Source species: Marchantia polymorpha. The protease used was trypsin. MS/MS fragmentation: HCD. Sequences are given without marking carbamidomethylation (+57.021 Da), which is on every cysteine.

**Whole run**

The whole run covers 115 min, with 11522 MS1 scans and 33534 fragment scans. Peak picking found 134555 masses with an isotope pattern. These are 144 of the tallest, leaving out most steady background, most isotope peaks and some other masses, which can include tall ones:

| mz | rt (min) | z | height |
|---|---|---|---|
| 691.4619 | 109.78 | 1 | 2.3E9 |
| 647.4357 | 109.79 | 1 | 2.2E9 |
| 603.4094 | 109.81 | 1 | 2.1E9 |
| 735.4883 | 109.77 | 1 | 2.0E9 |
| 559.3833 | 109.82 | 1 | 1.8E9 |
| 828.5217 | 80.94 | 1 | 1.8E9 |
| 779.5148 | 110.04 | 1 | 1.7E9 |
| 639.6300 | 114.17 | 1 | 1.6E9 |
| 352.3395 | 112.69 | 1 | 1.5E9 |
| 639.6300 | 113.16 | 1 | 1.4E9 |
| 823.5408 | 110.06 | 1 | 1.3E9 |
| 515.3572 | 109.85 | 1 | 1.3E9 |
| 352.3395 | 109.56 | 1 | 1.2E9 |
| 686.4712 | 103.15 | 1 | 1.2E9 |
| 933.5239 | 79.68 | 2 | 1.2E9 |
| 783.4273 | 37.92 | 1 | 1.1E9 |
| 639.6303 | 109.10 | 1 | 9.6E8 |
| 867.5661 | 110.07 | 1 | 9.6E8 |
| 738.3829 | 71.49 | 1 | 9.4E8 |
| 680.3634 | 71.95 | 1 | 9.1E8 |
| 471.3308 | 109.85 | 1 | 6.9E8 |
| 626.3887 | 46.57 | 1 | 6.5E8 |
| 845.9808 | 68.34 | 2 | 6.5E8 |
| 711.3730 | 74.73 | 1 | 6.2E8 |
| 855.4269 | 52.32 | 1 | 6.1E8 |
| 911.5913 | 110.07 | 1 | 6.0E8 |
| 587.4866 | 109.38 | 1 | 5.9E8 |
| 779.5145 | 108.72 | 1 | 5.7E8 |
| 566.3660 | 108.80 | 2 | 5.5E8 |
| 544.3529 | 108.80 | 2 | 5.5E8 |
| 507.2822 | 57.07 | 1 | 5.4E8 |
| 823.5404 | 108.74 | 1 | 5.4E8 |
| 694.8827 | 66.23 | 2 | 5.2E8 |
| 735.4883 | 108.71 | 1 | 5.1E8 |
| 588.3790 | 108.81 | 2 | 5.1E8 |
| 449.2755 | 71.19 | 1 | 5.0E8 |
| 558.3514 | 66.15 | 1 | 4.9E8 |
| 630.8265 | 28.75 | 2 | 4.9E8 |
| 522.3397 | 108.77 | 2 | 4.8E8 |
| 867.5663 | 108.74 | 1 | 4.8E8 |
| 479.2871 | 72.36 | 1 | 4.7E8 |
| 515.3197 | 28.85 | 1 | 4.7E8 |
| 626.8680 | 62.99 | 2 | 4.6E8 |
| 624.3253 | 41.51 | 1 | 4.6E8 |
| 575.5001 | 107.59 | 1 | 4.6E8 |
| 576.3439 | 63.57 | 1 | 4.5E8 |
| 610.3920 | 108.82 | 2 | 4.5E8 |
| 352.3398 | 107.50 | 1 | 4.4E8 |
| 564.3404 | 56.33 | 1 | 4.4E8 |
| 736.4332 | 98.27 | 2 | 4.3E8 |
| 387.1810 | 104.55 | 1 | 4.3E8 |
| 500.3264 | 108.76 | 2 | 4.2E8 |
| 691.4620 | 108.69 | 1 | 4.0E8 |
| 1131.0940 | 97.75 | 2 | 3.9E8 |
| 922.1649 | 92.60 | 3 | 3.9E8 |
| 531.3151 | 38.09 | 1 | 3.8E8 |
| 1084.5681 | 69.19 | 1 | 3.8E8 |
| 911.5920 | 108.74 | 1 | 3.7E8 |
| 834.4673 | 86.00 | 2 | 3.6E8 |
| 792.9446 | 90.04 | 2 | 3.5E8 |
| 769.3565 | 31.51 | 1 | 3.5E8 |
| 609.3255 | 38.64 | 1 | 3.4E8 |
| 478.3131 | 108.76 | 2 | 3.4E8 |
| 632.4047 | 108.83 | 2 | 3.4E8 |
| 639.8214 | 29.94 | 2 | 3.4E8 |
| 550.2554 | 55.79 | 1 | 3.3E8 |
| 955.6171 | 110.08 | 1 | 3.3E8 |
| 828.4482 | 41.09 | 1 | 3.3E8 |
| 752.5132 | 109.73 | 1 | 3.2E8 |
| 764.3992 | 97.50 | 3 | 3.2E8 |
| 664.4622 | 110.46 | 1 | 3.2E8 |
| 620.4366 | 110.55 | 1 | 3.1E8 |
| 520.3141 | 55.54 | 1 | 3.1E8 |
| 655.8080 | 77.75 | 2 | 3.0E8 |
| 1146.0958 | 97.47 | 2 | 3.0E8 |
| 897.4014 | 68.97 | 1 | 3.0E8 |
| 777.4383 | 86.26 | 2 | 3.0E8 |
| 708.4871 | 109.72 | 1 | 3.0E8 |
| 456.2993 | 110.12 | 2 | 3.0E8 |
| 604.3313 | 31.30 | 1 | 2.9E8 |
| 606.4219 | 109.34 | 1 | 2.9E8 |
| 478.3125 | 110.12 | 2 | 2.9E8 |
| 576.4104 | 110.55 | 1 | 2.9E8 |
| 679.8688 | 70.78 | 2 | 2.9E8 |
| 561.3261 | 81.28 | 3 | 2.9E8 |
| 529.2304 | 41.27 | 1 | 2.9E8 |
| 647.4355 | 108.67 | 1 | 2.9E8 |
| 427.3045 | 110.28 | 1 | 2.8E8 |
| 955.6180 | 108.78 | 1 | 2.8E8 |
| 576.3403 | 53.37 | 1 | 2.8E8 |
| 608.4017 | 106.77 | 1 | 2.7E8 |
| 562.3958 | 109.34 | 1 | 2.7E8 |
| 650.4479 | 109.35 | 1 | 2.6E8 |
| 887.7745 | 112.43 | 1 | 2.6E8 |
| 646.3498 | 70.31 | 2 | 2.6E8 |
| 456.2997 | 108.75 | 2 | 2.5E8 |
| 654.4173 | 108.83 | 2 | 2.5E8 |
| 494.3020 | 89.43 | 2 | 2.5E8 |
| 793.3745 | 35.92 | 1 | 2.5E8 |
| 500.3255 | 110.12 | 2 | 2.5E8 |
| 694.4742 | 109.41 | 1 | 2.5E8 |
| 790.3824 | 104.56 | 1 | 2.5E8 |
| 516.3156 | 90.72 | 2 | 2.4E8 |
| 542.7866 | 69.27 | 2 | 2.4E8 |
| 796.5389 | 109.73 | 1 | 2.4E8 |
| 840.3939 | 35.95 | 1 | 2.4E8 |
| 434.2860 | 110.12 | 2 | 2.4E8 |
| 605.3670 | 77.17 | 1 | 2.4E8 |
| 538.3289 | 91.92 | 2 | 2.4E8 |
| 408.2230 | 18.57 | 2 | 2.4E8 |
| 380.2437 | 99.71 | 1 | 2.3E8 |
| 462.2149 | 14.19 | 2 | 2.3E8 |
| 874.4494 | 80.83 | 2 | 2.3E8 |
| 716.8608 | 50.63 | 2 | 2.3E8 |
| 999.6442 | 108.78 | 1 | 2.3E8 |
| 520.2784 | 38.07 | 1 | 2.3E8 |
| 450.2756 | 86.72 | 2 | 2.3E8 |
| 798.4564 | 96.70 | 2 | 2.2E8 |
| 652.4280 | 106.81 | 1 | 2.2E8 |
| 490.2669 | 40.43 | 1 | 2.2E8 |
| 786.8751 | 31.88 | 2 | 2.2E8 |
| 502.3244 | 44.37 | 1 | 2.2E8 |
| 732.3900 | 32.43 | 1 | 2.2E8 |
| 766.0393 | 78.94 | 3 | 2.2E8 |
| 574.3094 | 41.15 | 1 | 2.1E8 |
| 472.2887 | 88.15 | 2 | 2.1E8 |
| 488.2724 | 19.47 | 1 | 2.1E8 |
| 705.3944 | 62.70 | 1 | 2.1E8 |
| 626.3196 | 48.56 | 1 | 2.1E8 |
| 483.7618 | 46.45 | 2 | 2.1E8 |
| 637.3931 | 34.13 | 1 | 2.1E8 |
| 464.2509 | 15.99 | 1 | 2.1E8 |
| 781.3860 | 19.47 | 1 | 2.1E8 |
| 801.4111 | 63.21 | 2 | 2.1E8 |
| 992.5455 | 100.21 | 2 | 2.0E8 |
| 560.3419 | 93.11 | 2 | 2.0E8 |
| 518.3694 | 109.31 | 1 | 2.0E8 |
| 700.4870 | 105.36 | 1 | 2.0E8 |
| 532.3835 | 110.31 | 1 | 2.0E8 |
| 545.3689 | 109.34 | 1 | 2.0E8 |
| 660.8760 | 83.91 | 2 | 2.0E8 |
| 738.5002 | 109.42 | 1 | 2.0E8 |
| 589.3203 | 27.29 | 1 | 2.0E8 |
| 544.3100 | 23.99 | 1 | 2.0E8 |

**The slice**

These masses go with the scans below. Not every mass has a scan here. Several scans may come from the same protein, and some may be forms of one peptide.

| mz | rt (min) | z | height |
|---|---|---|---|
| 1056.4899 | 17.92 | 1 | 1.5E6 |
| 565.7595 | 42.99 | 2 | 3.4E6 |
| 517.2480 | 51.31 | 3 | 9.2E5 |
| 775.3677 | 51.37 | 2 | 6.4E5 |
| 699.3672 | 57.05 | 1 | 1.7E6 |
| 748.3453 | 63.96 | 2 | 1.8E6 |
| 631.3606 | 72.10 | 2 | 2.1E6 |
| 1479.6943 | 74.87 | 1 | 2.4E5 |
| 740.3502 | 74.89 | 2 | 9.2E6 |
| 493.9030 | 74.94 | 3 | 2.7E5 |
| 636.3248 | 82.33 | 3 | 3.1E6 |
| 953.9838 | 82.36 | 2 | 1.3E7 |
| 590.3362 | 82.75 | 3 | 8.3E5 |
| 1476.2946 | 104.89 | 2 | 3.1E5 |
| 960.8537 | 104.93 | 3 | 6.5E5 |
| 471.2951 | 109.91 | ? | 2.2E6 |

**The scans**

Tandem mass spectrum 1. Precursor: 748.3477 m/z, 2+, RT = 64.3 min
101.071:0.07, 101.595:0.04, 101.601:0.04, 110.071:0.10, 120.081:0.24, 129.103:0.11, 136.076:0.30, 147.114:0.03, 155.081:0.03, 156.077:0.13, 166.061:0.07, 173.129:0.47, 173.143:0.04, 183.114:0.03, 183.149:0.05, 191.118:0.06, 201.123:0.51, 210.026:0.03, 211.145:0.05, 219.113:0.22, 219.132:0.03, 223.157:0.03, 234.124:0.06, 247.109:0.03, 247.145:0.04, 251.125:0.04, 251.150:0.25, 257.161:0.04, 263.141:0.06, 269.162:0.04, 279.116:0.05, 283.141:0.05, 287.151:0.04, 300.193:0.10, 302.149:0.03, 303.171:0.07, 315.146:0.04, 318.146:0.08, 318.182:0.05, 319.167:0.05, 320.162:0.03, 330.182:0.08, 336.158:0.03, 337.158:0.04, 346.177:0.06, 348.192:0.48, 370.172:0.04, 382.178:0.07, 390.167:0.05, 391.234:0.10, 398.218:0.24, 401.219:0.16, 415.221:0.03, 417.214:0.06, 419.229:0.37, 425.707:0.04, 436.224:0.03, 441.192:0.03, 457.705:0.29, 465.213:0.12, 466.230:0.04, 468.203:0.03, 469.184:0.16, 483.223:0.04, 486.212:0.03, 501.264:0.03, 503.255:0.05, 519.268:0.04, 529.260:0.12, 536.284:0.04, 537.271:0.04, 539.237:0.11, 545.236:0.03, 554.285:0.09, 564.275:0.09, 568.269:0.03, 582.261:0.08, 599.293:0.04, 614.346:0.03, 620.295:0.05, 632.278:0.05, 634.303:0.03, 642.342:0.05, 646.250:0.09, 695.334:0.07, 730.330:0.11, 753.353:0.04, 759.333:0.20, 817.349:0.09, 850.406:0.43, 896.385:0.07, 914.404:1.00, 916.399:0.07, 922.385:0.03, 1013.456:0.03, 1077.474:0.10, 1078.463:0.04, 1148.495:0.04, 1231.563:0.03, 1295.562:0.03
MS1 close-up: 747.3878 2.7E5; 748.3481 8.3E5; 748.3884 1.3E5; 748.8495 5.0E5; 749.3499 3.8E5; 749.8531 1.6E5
Peak identities: 156.077: y1 +H, 269.162: y2 +I, 545.236: y4 +M[Oxidation]E, 632.278: y5 +S, 817.349: y8 +GGA, 914.404: y9 +P, 457.705: y9++, 1077.474: y10 +Y, 539.237: y10++, 1148.495: y11 +A, 1295.562: y12 +F, 201.123: b2 +TV, 348.192: b3 +F, 419.229: b4 +A, 251.150: y2-H2O, 568.269: y5-CH4SO, 753.353: y8-CH4SO, 850.406: y9-CH4SO, 896.385: y9-H2O, 425.707: y9-CH4SO++, 183.114: b2-H2O, 330.182: b3-H2O, 401.219: b4-H2O, 564.275: b5-H2O, 173.129: a2, 391.234: a4, 155.081: int(PG), 191.118: int(FA-CO), 219.113: int(FA), 247.145: int(VF), 283.141: int(PGGA), 318.146: int(YPG), 318.182: int(VFA), 370.172: int(PGGAS), 382.178: int(FAY), 390.167: int(M[Oxidation]EI), 110.071: immonium H, 120.081: immonium F, 136.076: immonium Y
Call: TVFAYPGGASM[Oxidation]EIH
Confidence: very strong

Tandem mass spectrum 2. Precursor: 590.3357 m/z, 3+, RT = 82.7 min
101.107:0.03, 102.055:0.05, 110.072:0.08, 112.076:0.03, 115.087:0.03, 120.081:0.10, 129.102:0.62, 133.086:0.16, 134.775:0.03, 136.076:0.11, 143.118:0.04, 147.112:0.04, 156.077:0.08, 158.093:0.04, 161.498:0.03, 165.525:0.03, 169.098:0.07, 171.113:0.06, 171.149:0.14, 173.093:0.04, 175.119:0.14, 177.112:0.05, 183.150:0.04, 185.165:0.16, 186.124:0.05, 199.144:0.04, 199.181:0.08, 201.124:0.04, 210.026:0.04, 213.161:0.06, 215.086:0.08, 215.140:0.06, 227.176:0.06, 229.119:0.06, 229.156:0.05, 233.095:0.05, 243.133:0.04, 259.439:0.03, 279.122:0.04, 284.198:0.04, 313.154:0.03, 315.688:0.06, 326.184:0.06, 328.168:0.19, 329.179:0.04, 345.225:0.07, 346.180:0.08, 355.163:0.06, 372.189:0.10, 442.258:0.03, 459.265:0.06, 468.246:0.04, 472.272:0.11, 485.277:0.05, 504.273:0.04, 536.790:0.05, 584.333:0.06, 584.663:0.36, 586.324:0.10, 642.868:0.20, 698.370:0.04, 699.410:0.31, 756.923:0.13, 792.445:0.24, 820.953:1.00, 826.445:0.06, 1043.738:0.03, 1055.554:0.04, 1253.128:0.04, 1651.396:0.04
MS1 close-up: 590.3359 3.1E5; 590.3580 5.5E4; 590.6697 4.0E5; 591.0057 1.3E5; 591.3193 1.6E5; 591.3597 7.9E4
Peak identities: 175.119: y1 +R, 345.225: y3 +GI, 315.688: y5++ +RE, 472.272: y8++ +ALE, 536.790: y9++ +E, 586.324: y10++ +V, 642.868: y11++ +L, 699.410: y12++ +I, 756.923: y13++ +D, 792.445: y14++ +A, 820.953: y15++ +G, 186.124: b2 +KG, 372.189: b4 +AD, 485.277: b5 +I, 158.093: y1-NH3, 1055.554: y9-NH3, 169.098: b2-NH3, 120.081: b3-H2O++, 355.163: b4-NH3, 468.246: b5-NH3, 101.107: a1, 584.333: parent-H2O+++, 584.663: parent-NH3+++, 143.118: int(GI-CO), 171.113: int(GI), 185.165: int(LV-CO), 199.181: int(IL-CO), 201.124: int(DI-CO), 213.161: int(LV), 215.140: int(LE-CO), 227.176: int(IL), 229.119: int(DI), 243.133: int(LE), 102.055: immonium E
Call: KGADILVEALEREGIR
Confidence: very strong

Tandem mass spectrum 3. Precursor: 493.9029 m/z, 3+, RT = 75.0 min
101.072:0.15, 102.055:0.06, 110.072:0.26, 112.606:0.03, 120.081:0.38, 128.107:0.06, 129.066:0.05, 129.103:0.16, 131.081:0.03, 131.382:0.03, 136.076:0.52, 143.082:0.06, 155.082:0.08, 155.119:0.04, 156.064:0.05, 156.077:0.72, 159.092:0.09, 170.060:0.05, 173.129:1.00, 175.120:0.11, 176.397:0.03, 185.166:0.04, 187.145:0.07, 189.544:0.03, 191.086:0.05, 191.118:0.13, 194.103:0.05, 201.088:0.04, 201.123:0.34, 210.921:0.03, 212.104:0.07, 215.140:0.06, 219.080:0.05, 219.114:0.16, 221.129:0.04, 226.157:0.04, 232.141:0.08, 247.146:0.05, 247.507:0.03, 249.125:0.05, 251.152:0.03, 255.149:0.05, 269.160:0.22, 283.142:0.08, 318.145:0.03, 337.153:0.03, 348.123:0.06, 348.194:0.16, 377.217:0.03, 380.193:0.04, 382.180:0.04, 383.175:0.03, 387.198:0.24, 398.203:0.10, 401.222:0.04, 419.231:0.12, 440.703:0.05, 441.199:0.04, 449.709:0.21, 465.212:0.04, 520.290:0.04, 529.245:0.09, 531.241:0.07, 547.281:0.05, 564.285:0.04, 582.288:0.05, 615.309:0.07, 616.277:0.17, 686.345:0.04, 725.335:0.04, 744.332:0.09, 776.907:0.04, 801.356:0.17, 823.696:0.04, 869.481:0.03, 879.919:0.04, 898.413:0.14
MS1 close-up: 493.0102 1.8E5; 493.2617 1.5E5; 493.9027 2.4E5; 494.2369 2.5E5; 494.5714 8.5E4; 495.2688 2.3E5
Relative to scan 1, the neutral mass is about 15.99 Da lighter. The peaks in common include that scan's b2, b3, b4, y1 and y2. Moved by the same mass, divided by the ion's charge: that scan's y4 to 529.245, y5 to 616.277, y8 to 801.356, y9 to 898.413, y9++ to 449.709.
Peak identities: 156.077: y1 +H, 269.160: y2 +I, 398.203: y3 +E, 529.245: y4 +M, 616.277: y5 +S, 744.332: y7 +GA, 801.356: y8 +G, 898.413: y9 +P, 449.709: y9++, 531.241: y10++ +Y, 201.123: b2 +TV, 348.194: b3 +F, 419.231: b4 +A, 582.288: b5 +Y, 251.152: y2-H2O, 380.193: y3-H2O, 440.703: y9-H2O++, 401.222: b4-H2O, 564.285: b5-H2O, 173.129: a2, 101.072: int(GA-CO), 129.066: int(GA), 155.082: int(PG), 191.086: int(SM-CO), 191.118: int(FA-CO), 212.104: int(PGG), 219.080: int(SM), 219.114: int(FA), 247.146: int(VF), 283.142: int(PGGA), 318.145: int(YPG), 348.123: int(SME), 382.180: int(FAY), 102.055: immonium E, 110.072: immonium H, 120.081: immonium F, 136.076: immonium Y
Call: TVFAYPGGASMEIH
Confidence: very strong

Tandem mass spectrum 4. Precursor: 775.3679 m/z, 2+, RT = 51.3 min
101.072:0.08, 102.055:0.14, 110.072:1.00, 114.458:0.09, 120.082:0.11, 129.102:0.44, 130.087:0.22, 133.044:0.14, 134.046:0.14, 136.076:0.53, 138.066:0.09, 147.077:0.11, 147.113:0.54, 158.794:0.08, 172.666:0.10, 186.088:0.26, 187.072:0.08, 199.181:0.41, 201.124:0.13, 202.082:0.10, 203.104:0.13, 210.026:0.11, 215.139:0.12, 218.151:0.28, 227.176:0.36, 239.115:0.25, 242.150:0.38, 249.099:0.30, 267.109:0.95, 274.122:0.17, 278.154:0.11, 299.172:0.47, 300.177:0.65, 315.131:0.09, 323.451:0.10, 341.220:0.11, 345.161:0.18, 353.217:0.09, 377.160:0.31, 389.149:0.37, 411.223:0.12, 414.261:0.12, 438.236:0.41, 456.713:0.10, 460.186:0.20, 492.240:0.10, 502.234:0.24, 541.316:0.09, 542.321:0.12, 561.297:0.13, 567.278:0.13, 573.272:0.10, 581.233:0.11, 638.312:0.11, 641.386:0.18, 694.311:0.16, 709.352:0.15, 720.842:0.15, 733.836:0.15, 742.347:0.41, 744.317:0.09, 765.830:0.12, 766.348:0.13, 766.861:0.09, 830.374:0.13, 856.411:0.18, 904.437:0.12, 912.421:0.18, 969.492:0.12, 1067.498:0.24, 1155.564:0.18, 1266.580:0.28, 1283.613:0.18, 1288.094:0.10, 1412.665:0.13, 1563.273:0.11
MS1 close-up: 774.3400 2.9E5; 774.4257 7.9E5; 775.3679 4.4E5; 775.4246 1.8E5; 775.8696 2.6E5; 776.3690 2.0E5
Peak identities: 147.113: y1 +K, 218.151: y2 +A, 438.236: y4 +GY, 567.278: y5 +E, 638.312: y6 +A, 709.352: y7 +A, 856.411: y8 +F, 969.492: y9 +I, 1155.564: y11 +GE, 1283.613: y12 +Q, 1412.665: y13 +E, 267.109: b2 +HE, 581.233: b5 +QGE, 694.311: b6 +I, 912.421: b8 +FA, 456.713: b8++, 492.240: b9++ +A, 129.102: y1-H2O, 130.087: y1-NH3, 201.124: y2-NH3, 1266.580: y12-NH3, 249.099: b2-H2O, 377.160: b3-H2O, 239.115: a2, 766.348: parent-H2O++, 766.861: parent-NH3++, 186.088: int(QG), 187.072: int(GE), 315.131: int(EQG), 101.072: immonium Q, 102.055: immonium E, 110.072: immonium H, 120.082: immonium F, 136.076: immonium Y
Call: HEQGEIFAAEGYAK
Confidence: very strong

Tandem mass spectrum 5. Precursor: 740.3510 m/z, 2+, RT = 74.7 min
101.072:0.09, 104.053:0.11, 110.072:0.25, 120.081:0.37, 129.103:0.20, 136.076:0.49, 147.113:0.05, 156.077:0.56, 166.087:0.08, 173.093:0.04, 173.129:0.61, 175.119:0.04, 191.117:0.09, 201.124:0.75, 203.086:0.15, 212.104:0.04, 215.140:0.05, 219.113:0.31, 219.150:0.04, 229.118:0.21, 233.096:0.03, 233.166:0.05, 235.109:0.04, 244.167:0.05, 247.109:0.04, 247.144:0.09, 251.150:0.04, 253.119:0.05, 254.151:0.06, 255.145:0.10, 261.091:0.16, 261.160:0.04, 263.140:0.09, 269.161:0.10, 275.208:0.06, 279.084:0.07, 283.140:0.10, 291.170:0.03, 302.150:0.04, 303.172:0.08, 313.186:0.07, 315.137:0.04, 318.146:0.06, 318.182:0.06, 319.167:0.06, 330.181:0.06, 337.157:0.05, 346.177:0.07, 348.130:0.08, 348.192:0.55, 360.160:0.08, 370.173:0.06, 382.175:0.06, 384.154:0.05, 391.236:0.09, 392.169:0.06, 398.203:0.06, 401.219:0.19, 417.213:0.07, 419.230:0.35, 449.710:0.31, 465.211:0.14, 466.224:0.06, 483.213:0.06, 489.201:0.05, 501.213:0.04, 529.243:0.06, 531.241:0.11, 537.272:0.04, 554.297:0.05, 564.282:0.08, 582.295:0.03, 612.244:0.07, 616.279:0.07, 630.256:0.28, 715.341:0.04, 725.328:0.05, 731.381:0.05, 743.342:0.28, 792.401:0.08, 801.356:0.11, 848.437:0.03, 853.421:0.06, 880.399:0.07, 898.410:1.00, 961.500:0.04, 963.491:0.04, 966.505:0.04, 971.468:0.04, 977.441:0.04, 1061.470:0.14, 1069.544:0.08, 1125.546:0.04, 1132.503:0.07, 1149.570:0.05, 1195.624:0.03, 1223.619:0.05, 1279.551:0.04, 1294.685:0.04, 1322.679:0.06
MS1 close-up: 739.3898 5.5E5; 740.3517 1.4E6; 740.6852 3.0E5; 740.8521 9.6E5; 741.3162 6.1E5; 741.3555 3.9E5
Same neutral mass as scan 3, in a different charge state and at about the same time. Recurring here: that scan's y2, y3, y4, y5, y8, y9, y9++ and y10++.
Peak identities: 156.077: y1 +H, 269.161: y2 +I, 398.203: y3 +E, 529.243: y4 +M, 616.279: y5 +S, 801.356: y8 +GGA, 898.410: y9 +P, 449.710: y9++, 1061.470: y10 +Y, 531.241: y10++, 1132.503: y11 +A, 201.124: b2 +TV, 348.192: b3 +F, 419.230: b4 +A, 582.295: b5 +Y, 251.150: y2-H2O, 880.399: y9-H2O, 330.181: b3-H2O, 401.219: b4-H2O, 564.282: b5-H2O, 173.129: a2, 391.236: a4, 554.297: a5, 191.117: int(FA-CO), 212.104: int(PGG), 219.113: int(FA), 219.150: int(VF-CO), 233.096: int(ME-CO), 235.109: int(AY), 247.144: int(VF), 261.091: int(ME), 283.140: int(PGGA), 318.146: int(YPG), 318.182: int(VFA), 370.173: int(PGGAS), 382.175: int(FAY), 501.213: int(PGGASM), 104.053: immonium M, 110.072: immonium H, 120.081: immonium F, 136.076: immonium Y
Call: TVFAYPGGASMEIH
Confidence: very strong

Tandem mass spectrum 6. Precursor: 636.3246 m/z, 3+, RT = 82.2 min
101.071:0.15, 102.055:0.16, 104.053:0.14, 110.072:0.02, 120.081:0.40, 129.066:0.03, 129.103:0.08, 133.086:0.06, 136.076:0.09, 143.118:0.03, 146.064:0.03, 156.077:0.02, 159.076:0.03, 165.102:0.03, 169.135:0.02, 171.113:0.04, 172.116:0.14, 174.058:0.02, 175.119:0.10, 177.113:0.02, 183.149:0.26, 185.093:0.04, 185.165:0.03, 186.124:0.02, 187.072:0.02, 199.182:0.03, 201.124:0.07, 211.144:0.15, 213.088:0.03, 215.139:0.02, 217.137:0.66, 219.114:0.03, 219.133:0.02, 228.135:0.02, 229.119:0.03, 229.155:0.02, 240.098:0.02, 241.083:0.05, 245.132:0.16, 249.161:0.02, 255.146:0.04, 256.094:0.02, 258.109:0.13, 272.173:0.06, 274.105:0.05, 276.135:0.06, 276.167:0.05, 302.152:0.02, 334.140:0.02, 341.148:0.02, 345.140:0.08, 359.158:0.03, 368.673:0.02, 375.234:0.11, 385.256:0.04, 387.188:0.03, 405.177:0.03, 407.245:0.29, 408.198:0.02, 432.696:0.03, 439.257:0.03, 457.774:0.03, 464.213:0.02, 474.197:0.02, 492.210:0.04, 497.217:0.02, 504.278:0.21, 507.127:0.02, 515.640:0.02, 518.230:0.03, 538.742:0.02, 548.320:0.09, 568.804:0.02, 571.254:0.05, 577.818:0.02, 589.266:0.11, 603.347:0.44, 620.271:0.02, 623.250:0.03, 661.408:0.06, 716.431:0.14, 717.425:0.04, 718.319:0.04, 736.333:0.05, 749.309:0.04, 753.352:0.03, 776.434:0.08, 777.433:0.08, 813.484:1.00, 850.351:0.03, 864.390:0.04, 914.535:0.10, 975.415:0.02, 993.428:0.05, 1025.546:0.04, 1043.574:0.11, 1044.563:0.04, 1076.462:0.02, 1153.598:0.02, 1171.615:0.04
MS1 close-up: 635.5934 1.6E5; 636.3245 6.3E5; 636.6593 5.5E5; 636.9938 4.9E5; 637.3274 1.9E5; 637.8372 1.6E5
Peak identities: 175.119: y1 +R, 276.167: y2 +T, 375.234: y3 +V, 504.278: y4 +E, 603.347: y5 +V, 716.431: y6 +I, 813.484: y7 +P, 407.245: y7++, 914.535: y8 +T, 457.774: y8++, 1043.574: y9 +E, 245.132: b2 +MI, 302.152: b3 +G, 518.230: b5 +TD, 589.266: b6 +A, 736.333: b7 +F, 864.390: b8 +Q, 993.428: b9 +E, 571.254: b6-H2O, 718.319: b7-H2O, 217.137: a2, 143.118: int(IG-CO), 159.076: int(GT), 171.113: int(IG), 183.149: int(PI-CO), 187.072: int(DA), 201.124: int(VT), 211.144: int(PI), 219.114: int(AF), 229.119: int(VE), 240.098: int(QE-H2O), 256.094: int(GTD-H2O), 258.109: int(QE), 274.105: int(GTD), 276.135: int(FQ), 334.140: int(DAF), 341.148: int(QET-H2O), 345.140: int(GTDA), 359.158: int(QET), 387.188: int(IGTD), 405.177: int(FQE), 439.257: int(PIVE), 101.071: immonium Q, 102.055: immonium E, 104.053: immonium M, 120.081: immonium F
Call: MIGTDAFQETPIVEVTR
Confidence: very strong

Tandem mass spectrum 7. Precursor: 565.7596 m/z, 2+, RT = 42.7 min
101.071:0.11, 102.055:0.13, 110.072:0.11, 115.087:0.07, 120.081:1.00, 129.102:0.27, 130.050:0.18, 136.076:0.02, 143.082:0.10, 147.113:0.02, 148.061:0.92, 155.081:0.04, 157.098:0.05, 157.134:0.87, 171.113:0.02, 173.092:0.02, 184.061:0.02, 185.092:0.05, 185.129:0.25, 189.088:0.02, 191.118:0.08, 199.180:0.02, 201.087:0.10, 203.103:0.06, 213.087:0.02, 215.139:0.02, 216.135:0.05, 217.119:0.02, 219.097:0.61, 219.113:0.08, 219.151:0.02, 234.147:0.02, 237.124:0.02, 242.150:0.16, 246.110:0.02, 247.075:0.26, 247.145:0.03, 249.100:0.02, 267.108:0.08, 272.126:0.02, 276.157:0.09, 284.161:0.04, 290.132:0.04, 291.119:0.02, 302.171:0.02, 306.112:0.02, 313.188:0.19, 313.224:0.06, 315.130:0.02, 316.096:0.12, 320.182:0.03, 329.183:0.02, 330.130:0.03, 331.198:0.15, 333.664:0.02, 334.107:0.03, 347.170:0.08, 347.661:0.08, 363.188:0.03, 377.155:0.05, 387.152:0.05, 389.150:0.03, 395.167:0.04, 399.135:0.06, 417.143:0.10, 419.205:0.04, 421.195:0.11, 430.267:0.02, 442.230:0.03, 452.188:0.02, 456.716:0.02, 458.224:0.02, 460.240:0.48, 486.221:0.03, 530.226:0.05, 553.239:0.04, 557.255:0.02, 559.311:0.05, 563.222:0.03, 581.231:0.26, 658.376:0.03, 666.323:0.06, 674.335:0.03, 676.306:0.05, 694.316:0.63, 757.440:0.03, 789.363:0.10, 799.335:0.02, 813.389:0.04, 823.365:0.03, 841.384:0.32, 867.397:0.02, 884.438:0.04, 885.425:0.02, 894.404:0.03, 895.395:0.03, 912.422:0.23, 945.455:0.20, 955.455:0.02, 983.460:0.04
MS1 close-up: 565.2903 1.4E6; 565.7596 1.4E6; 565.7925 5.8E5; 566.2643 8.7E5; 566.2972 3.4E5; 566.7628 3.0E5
Against scan 4, the neutral mass is about 419.22 Da lighter. Recurring here: scan 4's b2, b5, b6, b8 and b8++. Moved by the same mass: scan 4's y5 to 148.061 (y1 here), y6 to 219.097 (y2 here), y7 to 290.132 (y3 here).
Peak identities: 148.061: y1 +E, 219.097: y2 +A, 290.132: y3 +A, 267.108: b2 +HE, 395.167: b3 +Q, 452.188: b4 +G, 581.231: b5 +E, 291.119: b5++, 694.316: b6 +I, 347.661: b6++, 841.384: b7 +F, 421.195: b7++, 912.422: b8 +A, 456.716: b8++, 983.460: b9 +A, 130.050: y1-H2O, 201.087: y2-H2O, 272.126: y3-H2O, 249.100: b2-H2O, 377.155: b3-H2O, 563.222: b5-H2O, 676.306: b6-H2O, 894.404: b8-H2O, 895.395: b8-NH3, 553.239: a5, 666.323: a6, 813.389: a7, 115.087: int(AA-CO), 143.082: int(AA), 191.118: int(FA-CO), 219.113: int(FA), 315.130: int(EQG), 101.071: immonium Q, 102.055: immonium E, 110.072: immonium H, 120.081: immonium F
Call: HEQGEIFAAE
Confidence: very strong

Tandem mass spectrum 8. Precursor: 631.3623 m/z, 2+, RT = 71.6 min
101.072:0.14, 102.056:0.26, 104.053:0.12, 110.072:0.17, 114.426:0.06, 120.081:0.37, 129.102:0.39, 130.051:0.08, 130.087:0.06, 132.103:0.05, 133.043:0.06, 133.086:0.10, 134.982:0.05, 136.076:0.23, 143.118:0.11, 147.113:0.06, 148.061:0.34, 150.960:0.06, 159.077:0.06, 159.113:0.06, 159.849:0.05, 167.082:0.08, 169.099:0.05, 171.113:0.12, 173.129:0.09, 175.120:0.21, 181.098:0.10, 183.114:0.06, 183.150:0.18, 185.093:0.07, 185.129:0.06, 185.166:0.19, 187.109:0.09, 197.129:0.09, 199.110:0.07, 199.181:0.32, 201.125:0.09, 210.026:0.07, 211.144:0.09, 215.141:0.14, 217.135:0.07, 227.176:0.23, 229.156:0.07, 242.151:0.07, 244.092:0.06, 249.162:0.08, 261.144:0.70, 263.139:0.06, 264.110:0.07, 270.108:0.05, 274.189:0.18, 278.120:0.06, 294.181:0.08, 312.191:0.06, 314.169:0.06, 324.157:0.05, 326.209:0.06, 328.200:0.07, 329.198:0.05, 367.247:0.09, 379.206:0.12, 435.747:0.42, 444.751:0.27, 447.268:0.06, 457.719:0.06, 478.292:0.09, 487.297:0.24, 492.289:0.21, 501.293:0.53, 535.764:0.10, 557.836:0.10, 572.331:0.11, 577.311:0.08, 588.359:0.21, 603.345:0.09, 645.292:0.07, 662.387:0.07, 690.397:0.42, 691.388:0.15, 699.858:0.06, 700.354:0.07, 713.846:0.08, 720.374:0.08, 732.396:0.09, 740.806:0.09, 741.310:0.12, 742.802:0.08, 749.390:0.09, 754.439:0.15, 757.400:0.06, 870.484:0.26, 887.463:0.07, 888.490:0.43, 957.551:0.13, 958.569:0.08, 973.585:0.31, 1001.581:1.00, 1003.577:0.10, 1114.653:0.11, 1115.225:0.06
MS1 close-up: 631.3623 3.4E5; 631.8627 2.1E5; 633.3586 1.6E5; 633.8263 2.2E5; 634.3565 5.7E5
Peak identities: 148.061: y1 +E, 261.144: y2 +I, 572.331: y5 +PTL, 211.144: b2 +LP, 367.247: b3 +R, 690.397: b6 +PPE, 888.490: b8 +PT, 444.751: b8++, 1001.581: b9 +L, 501.293: b9++, 1114.653: b10 +I, 557.836: b10++, 130.051: y1-H2O, 447.268: b4-NH3, 870.484: b8-H2O, 435.747: b8-H2O++, 492.289: b9-H2O++, 183.150: a2, 973.585: a9, 294.181: int(PTL-H2O), 312.191: int(PTL), 324.157: int(PPE), 577.311: int(PRPPE), 102.056: immonium E
Call: LPRPPEPTLIE
Confidence: very strong

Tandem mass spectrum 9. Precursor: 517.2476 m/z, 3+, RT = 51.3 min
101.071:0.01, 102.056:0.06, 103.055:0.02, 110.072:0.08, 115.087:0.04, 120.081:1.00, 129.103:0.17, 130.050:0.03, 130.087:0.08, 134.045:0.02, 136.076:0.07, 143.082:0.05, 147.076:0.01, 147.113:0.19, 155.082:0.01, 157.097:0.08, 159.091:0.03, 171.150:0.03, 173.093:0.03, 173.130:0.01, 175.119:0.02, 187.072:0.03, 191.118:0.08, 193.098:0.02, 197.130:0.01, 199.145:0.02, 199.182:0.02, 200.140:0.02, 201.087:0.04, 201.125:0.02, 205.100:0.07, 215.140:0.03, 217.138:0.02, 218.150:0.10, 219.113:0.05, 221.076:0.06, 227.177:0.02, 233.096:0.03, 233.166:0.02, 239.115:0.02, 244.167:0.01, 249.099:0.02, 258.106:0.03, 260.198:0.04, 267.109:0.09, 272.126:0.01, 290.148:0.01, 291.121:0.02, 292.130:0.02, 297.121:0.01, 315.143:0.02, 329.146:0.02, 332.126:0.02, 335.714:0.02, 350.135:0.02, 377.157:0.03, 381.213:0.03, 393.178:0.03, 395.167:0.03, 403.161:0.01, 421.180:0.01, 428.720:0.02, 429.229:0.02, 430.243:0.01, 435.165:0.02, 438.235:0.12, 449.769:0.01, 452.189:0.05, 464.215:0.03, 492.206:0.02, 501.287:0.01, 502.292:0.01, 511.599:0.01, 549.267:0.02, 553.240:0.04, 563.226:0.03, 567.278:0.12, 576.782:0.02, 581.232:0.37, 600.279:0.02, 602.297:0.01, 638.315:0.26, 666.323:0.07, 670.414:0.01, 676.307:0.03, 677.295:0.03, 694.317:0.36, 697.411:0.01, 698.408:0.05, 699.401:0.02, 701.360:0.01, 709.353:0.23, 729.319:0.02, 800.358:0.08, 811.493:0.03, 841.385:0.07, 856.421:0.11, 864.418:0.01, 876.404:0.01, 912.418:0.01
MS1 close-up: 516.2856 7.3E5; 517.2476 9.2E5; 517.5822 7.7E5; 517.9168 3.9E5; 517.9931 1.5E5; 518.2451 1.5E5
Same neutral mass as scan 4, at another charge and at about the same time. Shared peaks include that scan's b8, y1, y2, y4, y5, y6, y7 and y8.
Peak identities: 147.113: y1 +K, 218.150: y2 +A, 381.213: y3 +Y, 438.235: y4 +G, 567.278: y5 +E, 638.315: y6 +A, 709.353: y7 +A, 856.421: y8 +F, 267.109: b2 +HE, 395.167: b3 +Q, 452.189: b4 +G, 581.232: b5 +E, 291.121: b5++, 694.317: b6 +I, 841.385: b7 +F, 912.418: b8 +A, 129.103: y1-H2O, 130.087: y1-NH3, 200.140: y2-H2O, 201.125: y2-NH3, 549.267: y5-H2O, 249.099: b2-H2O, 377.157: b3-H2O, 435.165: b4-NH3, 563.226: b5-H2O, 676.307: b6-H2O, 677.295: b6-NH3, 239.115: a2, 553.240: a5, 666.323: a6, 115.087: int(AA-CO), 143.082: int(AA), 173.093: int(AE-CO), 187.072: int(GE), 191.118: int(FA-CO), 201.087: int(AE), 219.113: int(FA), 272.126: int(AAE), 290.148: int(FAA), 292.130: int(GYA), 329.146: int(AAEG), 332.126: int(EGY-H2O), 350.135: int(EGY), 101.071: immonium Q, 102.056: immonium E, 110.072: immonium H, 120.081: immonium F, 136.076: immonium Y
Call: HEQGEIFAAEGYAK
Confidence: very strong

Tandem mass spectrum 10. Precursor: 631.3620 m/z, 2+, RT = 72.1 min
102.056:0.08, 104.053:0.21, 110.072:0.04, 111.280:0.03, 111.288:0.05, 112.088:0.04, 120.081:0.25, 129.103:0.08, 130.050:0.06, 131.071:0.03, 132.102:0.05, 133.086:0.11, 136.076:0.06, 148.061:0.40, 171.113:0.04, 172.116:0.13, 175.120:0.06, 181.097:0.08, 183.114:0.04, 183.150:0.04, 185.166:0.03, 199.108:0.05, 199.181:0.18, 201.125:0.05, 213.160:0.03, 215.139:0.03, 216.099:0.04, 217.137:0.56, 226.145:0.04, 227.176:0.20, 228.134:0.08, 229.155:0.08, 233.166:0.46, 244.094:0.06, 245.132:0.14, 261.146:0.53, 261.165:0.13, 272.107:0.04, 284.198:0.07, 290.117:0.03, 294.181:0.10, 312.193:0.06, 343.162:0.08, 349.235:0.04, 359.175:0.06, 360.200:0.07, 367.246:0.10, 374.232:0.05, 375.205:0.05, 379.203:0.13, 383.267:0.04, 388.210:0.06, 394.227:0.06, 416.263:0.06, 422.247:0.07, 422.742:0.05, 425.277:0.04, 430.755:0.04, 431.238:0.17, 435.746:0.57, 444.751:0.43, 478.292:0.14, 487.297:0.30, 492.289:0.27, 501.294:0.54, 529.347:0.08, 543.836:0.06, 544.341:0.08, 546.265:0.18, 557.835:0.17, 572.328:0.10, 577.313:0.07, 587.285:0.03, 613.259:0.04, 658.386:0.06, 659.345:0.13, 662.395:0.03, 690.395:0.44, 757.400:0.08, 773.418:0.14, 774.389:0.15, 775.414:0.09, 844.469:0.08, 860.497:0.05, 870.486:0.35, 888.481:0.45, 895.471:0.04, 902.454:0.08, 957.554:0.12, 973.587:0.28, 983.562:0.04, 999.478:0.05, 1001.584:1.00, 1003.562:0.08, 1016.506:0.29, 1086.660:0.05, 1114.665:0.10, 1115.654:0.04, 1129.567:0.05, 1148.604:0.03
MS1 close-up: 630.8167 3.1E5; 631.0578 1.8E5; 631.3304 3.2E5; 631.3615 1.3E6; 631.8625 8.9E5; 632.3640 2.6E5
Same precursor as scan 8. Recurring here: scan 8's b8++, b9, b9++, b10, b10++, y1, y2 and y5.
Peak identities: 148.061: y1 +E, 261.146: y2 +I, 374.232: y3 +L, 572.328: y5 +PT, 895.471: y8 +PPE, 367.246: b3 +LPR, 690.395: b6 +PPE, 394.227: b7++ +P, 444.751: b8++ +T, 1001.584: b9 +L, 501.294: b9++, 1114.665: b10 +I, 557.835: b10++, 130.050: y1-H2O, 349.235: b3-H2O, 870.486: b8-H2O, 435.746: b8-H2O++, 983.562: b9-H2O, 492.289: b9-H2O++, 183.150: a2, 662.395: a6, 973.587: a9, 171.113: int(PT-CO), 181.097: int(PT-H2O), 199.108: int(PT), 199.181: int(LI-CO), 215.139: int(TL), 227.176: int(LI), 294.181: int(PTL-H2O), 312.193: int(PTL), 425.277: int(PTLI), 577.313: int(PRPPE), 102.056: immonium E, 112.088: immonium R-NH3
Call: LPRPPEPTLIE
Confidence: very strong

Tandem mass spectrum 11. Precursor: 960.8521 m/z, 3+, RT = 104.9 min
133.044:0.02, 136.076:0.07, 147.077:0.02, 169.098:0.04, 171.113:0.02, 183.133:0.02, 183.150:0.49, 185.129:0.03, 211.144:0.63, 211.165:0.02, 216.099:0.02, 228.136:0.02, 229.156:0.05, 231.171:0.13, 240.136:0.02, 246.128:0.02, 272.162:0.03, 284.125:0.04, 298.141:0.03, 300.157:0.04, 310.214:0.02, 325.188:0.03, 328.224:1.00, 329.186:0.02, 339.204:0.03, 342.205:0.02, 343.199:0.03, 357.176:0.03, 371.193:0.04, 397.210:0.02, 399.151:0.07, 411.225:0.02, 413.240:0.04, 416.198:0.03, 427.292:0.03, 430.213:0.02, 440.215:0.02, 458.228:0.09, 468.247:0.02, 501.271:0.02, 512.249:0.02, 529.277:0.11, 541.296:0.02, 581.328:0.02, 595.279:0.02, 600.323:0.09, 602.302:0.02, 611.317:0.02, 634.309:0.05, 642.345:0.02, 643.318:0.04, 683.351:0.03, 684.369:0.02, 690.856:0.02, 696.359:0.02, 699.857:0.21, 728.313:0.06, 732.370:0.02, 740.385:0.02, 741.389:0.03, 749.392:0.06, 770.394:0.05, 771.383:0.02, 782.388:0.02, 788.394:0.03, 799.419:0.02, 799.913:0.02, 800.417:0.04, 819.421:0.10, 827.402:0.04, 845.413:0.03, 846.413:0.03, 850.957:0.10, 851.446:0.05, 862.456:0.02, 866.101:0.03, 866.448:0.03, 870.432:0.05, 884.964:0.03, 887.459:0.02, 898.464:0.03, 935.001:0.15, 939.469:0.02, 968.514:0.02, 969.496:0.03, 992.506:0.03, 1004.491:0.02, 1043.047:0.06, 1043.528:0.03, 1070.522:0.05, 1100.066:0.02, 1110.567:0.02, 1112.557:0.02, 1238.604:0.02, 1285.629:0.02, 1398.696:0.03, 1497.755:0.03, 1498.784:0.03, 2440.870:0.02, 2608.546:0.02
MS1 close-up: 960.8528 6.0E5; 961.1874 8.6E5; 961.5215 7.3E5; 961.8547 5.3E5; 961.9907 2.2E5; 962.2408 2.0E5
Peak identities: 231.171: y2 +LV, 328.224: y3 +P, 427.292: y4 +V, 416.198: b4, 529.277: b5 +I, 600.323: b6 +A, 788.394: b8 +TS, 845.413: b9 +G, 1070.522: b12 +PGA, 1285.629: b14 +TN, 1398.696: b15 +L, 1497.755: b16 +V, 310.214: y3-H2O, 683.351: b7-H2O, 770.394: b8-H2O, 827.402: b9-H2O, 272.162: int(TGL), 300.157: int(LAD), 342.205: int(LLD), 343.199: int(TGLA), 357.176: int(GLAD), 371.193: int(LADA), 413.240: int(DALL), 430.213: int(GVCI), 133.044: immonium C(cam)
Call: VGVCIATSGPGATNLVTGLADALLDSVPLV
Confidence: strong

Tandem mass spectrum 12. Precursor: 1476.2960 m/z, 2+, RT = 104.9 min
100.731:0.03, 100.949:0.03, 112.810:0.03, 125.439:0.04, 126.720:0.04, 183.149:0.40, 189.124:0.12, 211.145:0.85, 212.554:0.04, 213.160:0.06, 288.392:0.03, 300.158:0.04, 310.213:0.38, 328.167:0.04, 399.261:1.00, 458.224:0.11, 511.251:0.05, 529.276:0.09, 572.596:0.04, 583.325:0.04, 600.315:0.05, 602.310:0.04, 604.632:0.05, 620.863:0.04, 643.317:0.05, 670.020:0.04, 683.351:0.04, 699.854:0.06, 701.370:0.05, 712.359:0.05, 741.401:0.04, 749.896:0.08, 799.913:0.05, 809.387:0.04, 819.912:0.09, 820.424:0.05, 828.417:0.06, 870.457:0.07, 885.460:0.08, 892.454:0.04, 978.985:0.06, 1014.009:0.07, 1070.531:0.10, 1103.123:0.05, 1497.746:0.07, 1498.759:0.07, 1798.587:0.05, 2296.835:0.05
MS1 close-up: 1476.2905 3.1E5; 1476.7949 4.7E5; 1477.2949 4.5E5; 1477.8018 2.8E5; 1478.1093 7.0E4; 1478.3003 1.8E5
Compared with scan 11, this peptide measures about 71.04 Da heavier. Shared peaks include scan 11's b5, b6, b12 and b16. Moved by the same mass: scan 11's y3 to 399.261 (y4 here).
Peak identities: 189.124: y2 +VA, 399.261: y4 +PL, 529.276: b5, 600.315: b6 +A, 701.370: b7 +T, 1070.531: b12, 1497.746: b16, 683.351: b7-H2O, 300.158: int(LAD), 310.213: int(VPL), 1498.759: b16 isotope
Call: VGVCIATSGPGATNLVTGLADALLDSVPLVA
Confidence: weak

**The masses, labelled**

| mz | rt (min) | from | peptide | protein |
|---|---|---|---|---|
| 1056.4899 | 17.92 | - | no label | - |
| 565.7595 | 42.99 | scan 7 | HEQGEIFAAE | Acetolactate synthase (A0AAF6BV84) |
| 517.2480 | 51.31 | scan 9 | HEQGEIFAAEGYAK | Acetolactate synthase (A0AAF6BV84) |
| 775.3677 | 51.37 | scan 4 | HEQGEIFAAEGYAK | Acetolactate synthase (A0AAF6BV84) |
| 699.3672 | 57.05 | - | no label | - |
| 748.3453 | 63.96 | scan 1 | TVFAYPGGASM[Oxidation]EIH | Acetolactate synthase (A0AAF6BV84) |
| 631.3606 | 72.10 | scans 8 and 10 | LPRPPEPTLIE | Acetolactate synthase (A0AAF6BV84) |
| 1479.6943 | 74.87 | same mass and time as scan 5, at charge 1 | TVFAYPGGASMEIH | Acetolactate synthase (A0AAF6BV84) |
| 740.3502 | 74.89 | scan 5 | TVFAYPGGASMEIH | Acetolactate synthase (A0AAF6BV84) |
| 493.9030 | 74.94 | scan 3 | TVFAYPGGASMEIH | Acetolactate synthase (A0AAF6BV84) |
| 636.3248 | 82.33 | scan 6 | MIGTDAFQETPIVEVTR | Acetolactate synthase (A0AAF6BV84) |
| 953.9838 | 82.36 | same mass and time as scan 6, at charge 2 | MIGTDAFQETPIVEVTR | Acetolactate synthase (A0AAF6BV84) |
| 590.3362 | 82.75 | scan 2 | KGADILVEALEREGIR | Acetolactate synthase (A0AAF6BV84) |
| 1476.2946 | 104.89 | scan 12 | VGVCIATSGPGATNLVTGLADALLDSVPLVA (uncertain) | Acetolactate synthase (A0AAF6BV84), if the peptide is right |
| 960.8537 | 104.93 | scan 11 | VGVCIATSGPGATNLVTGLADALLDSVPLV | Acetolactate synthase (A0AAF6BV84) |
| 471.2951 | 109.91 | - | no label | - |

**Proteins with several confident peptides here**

- Scans 1, 2, 3, 4, 5, 6, 7, 8, 9, 10 and 11: 7 peptides of Acetolactate synthase (Mp_7g01940, A0AAF6BV84). These scans cover residues 108-137, 153-166, 171-200, 210-226 and 290-300 of its 678 residues. Scan 12 may belong here too.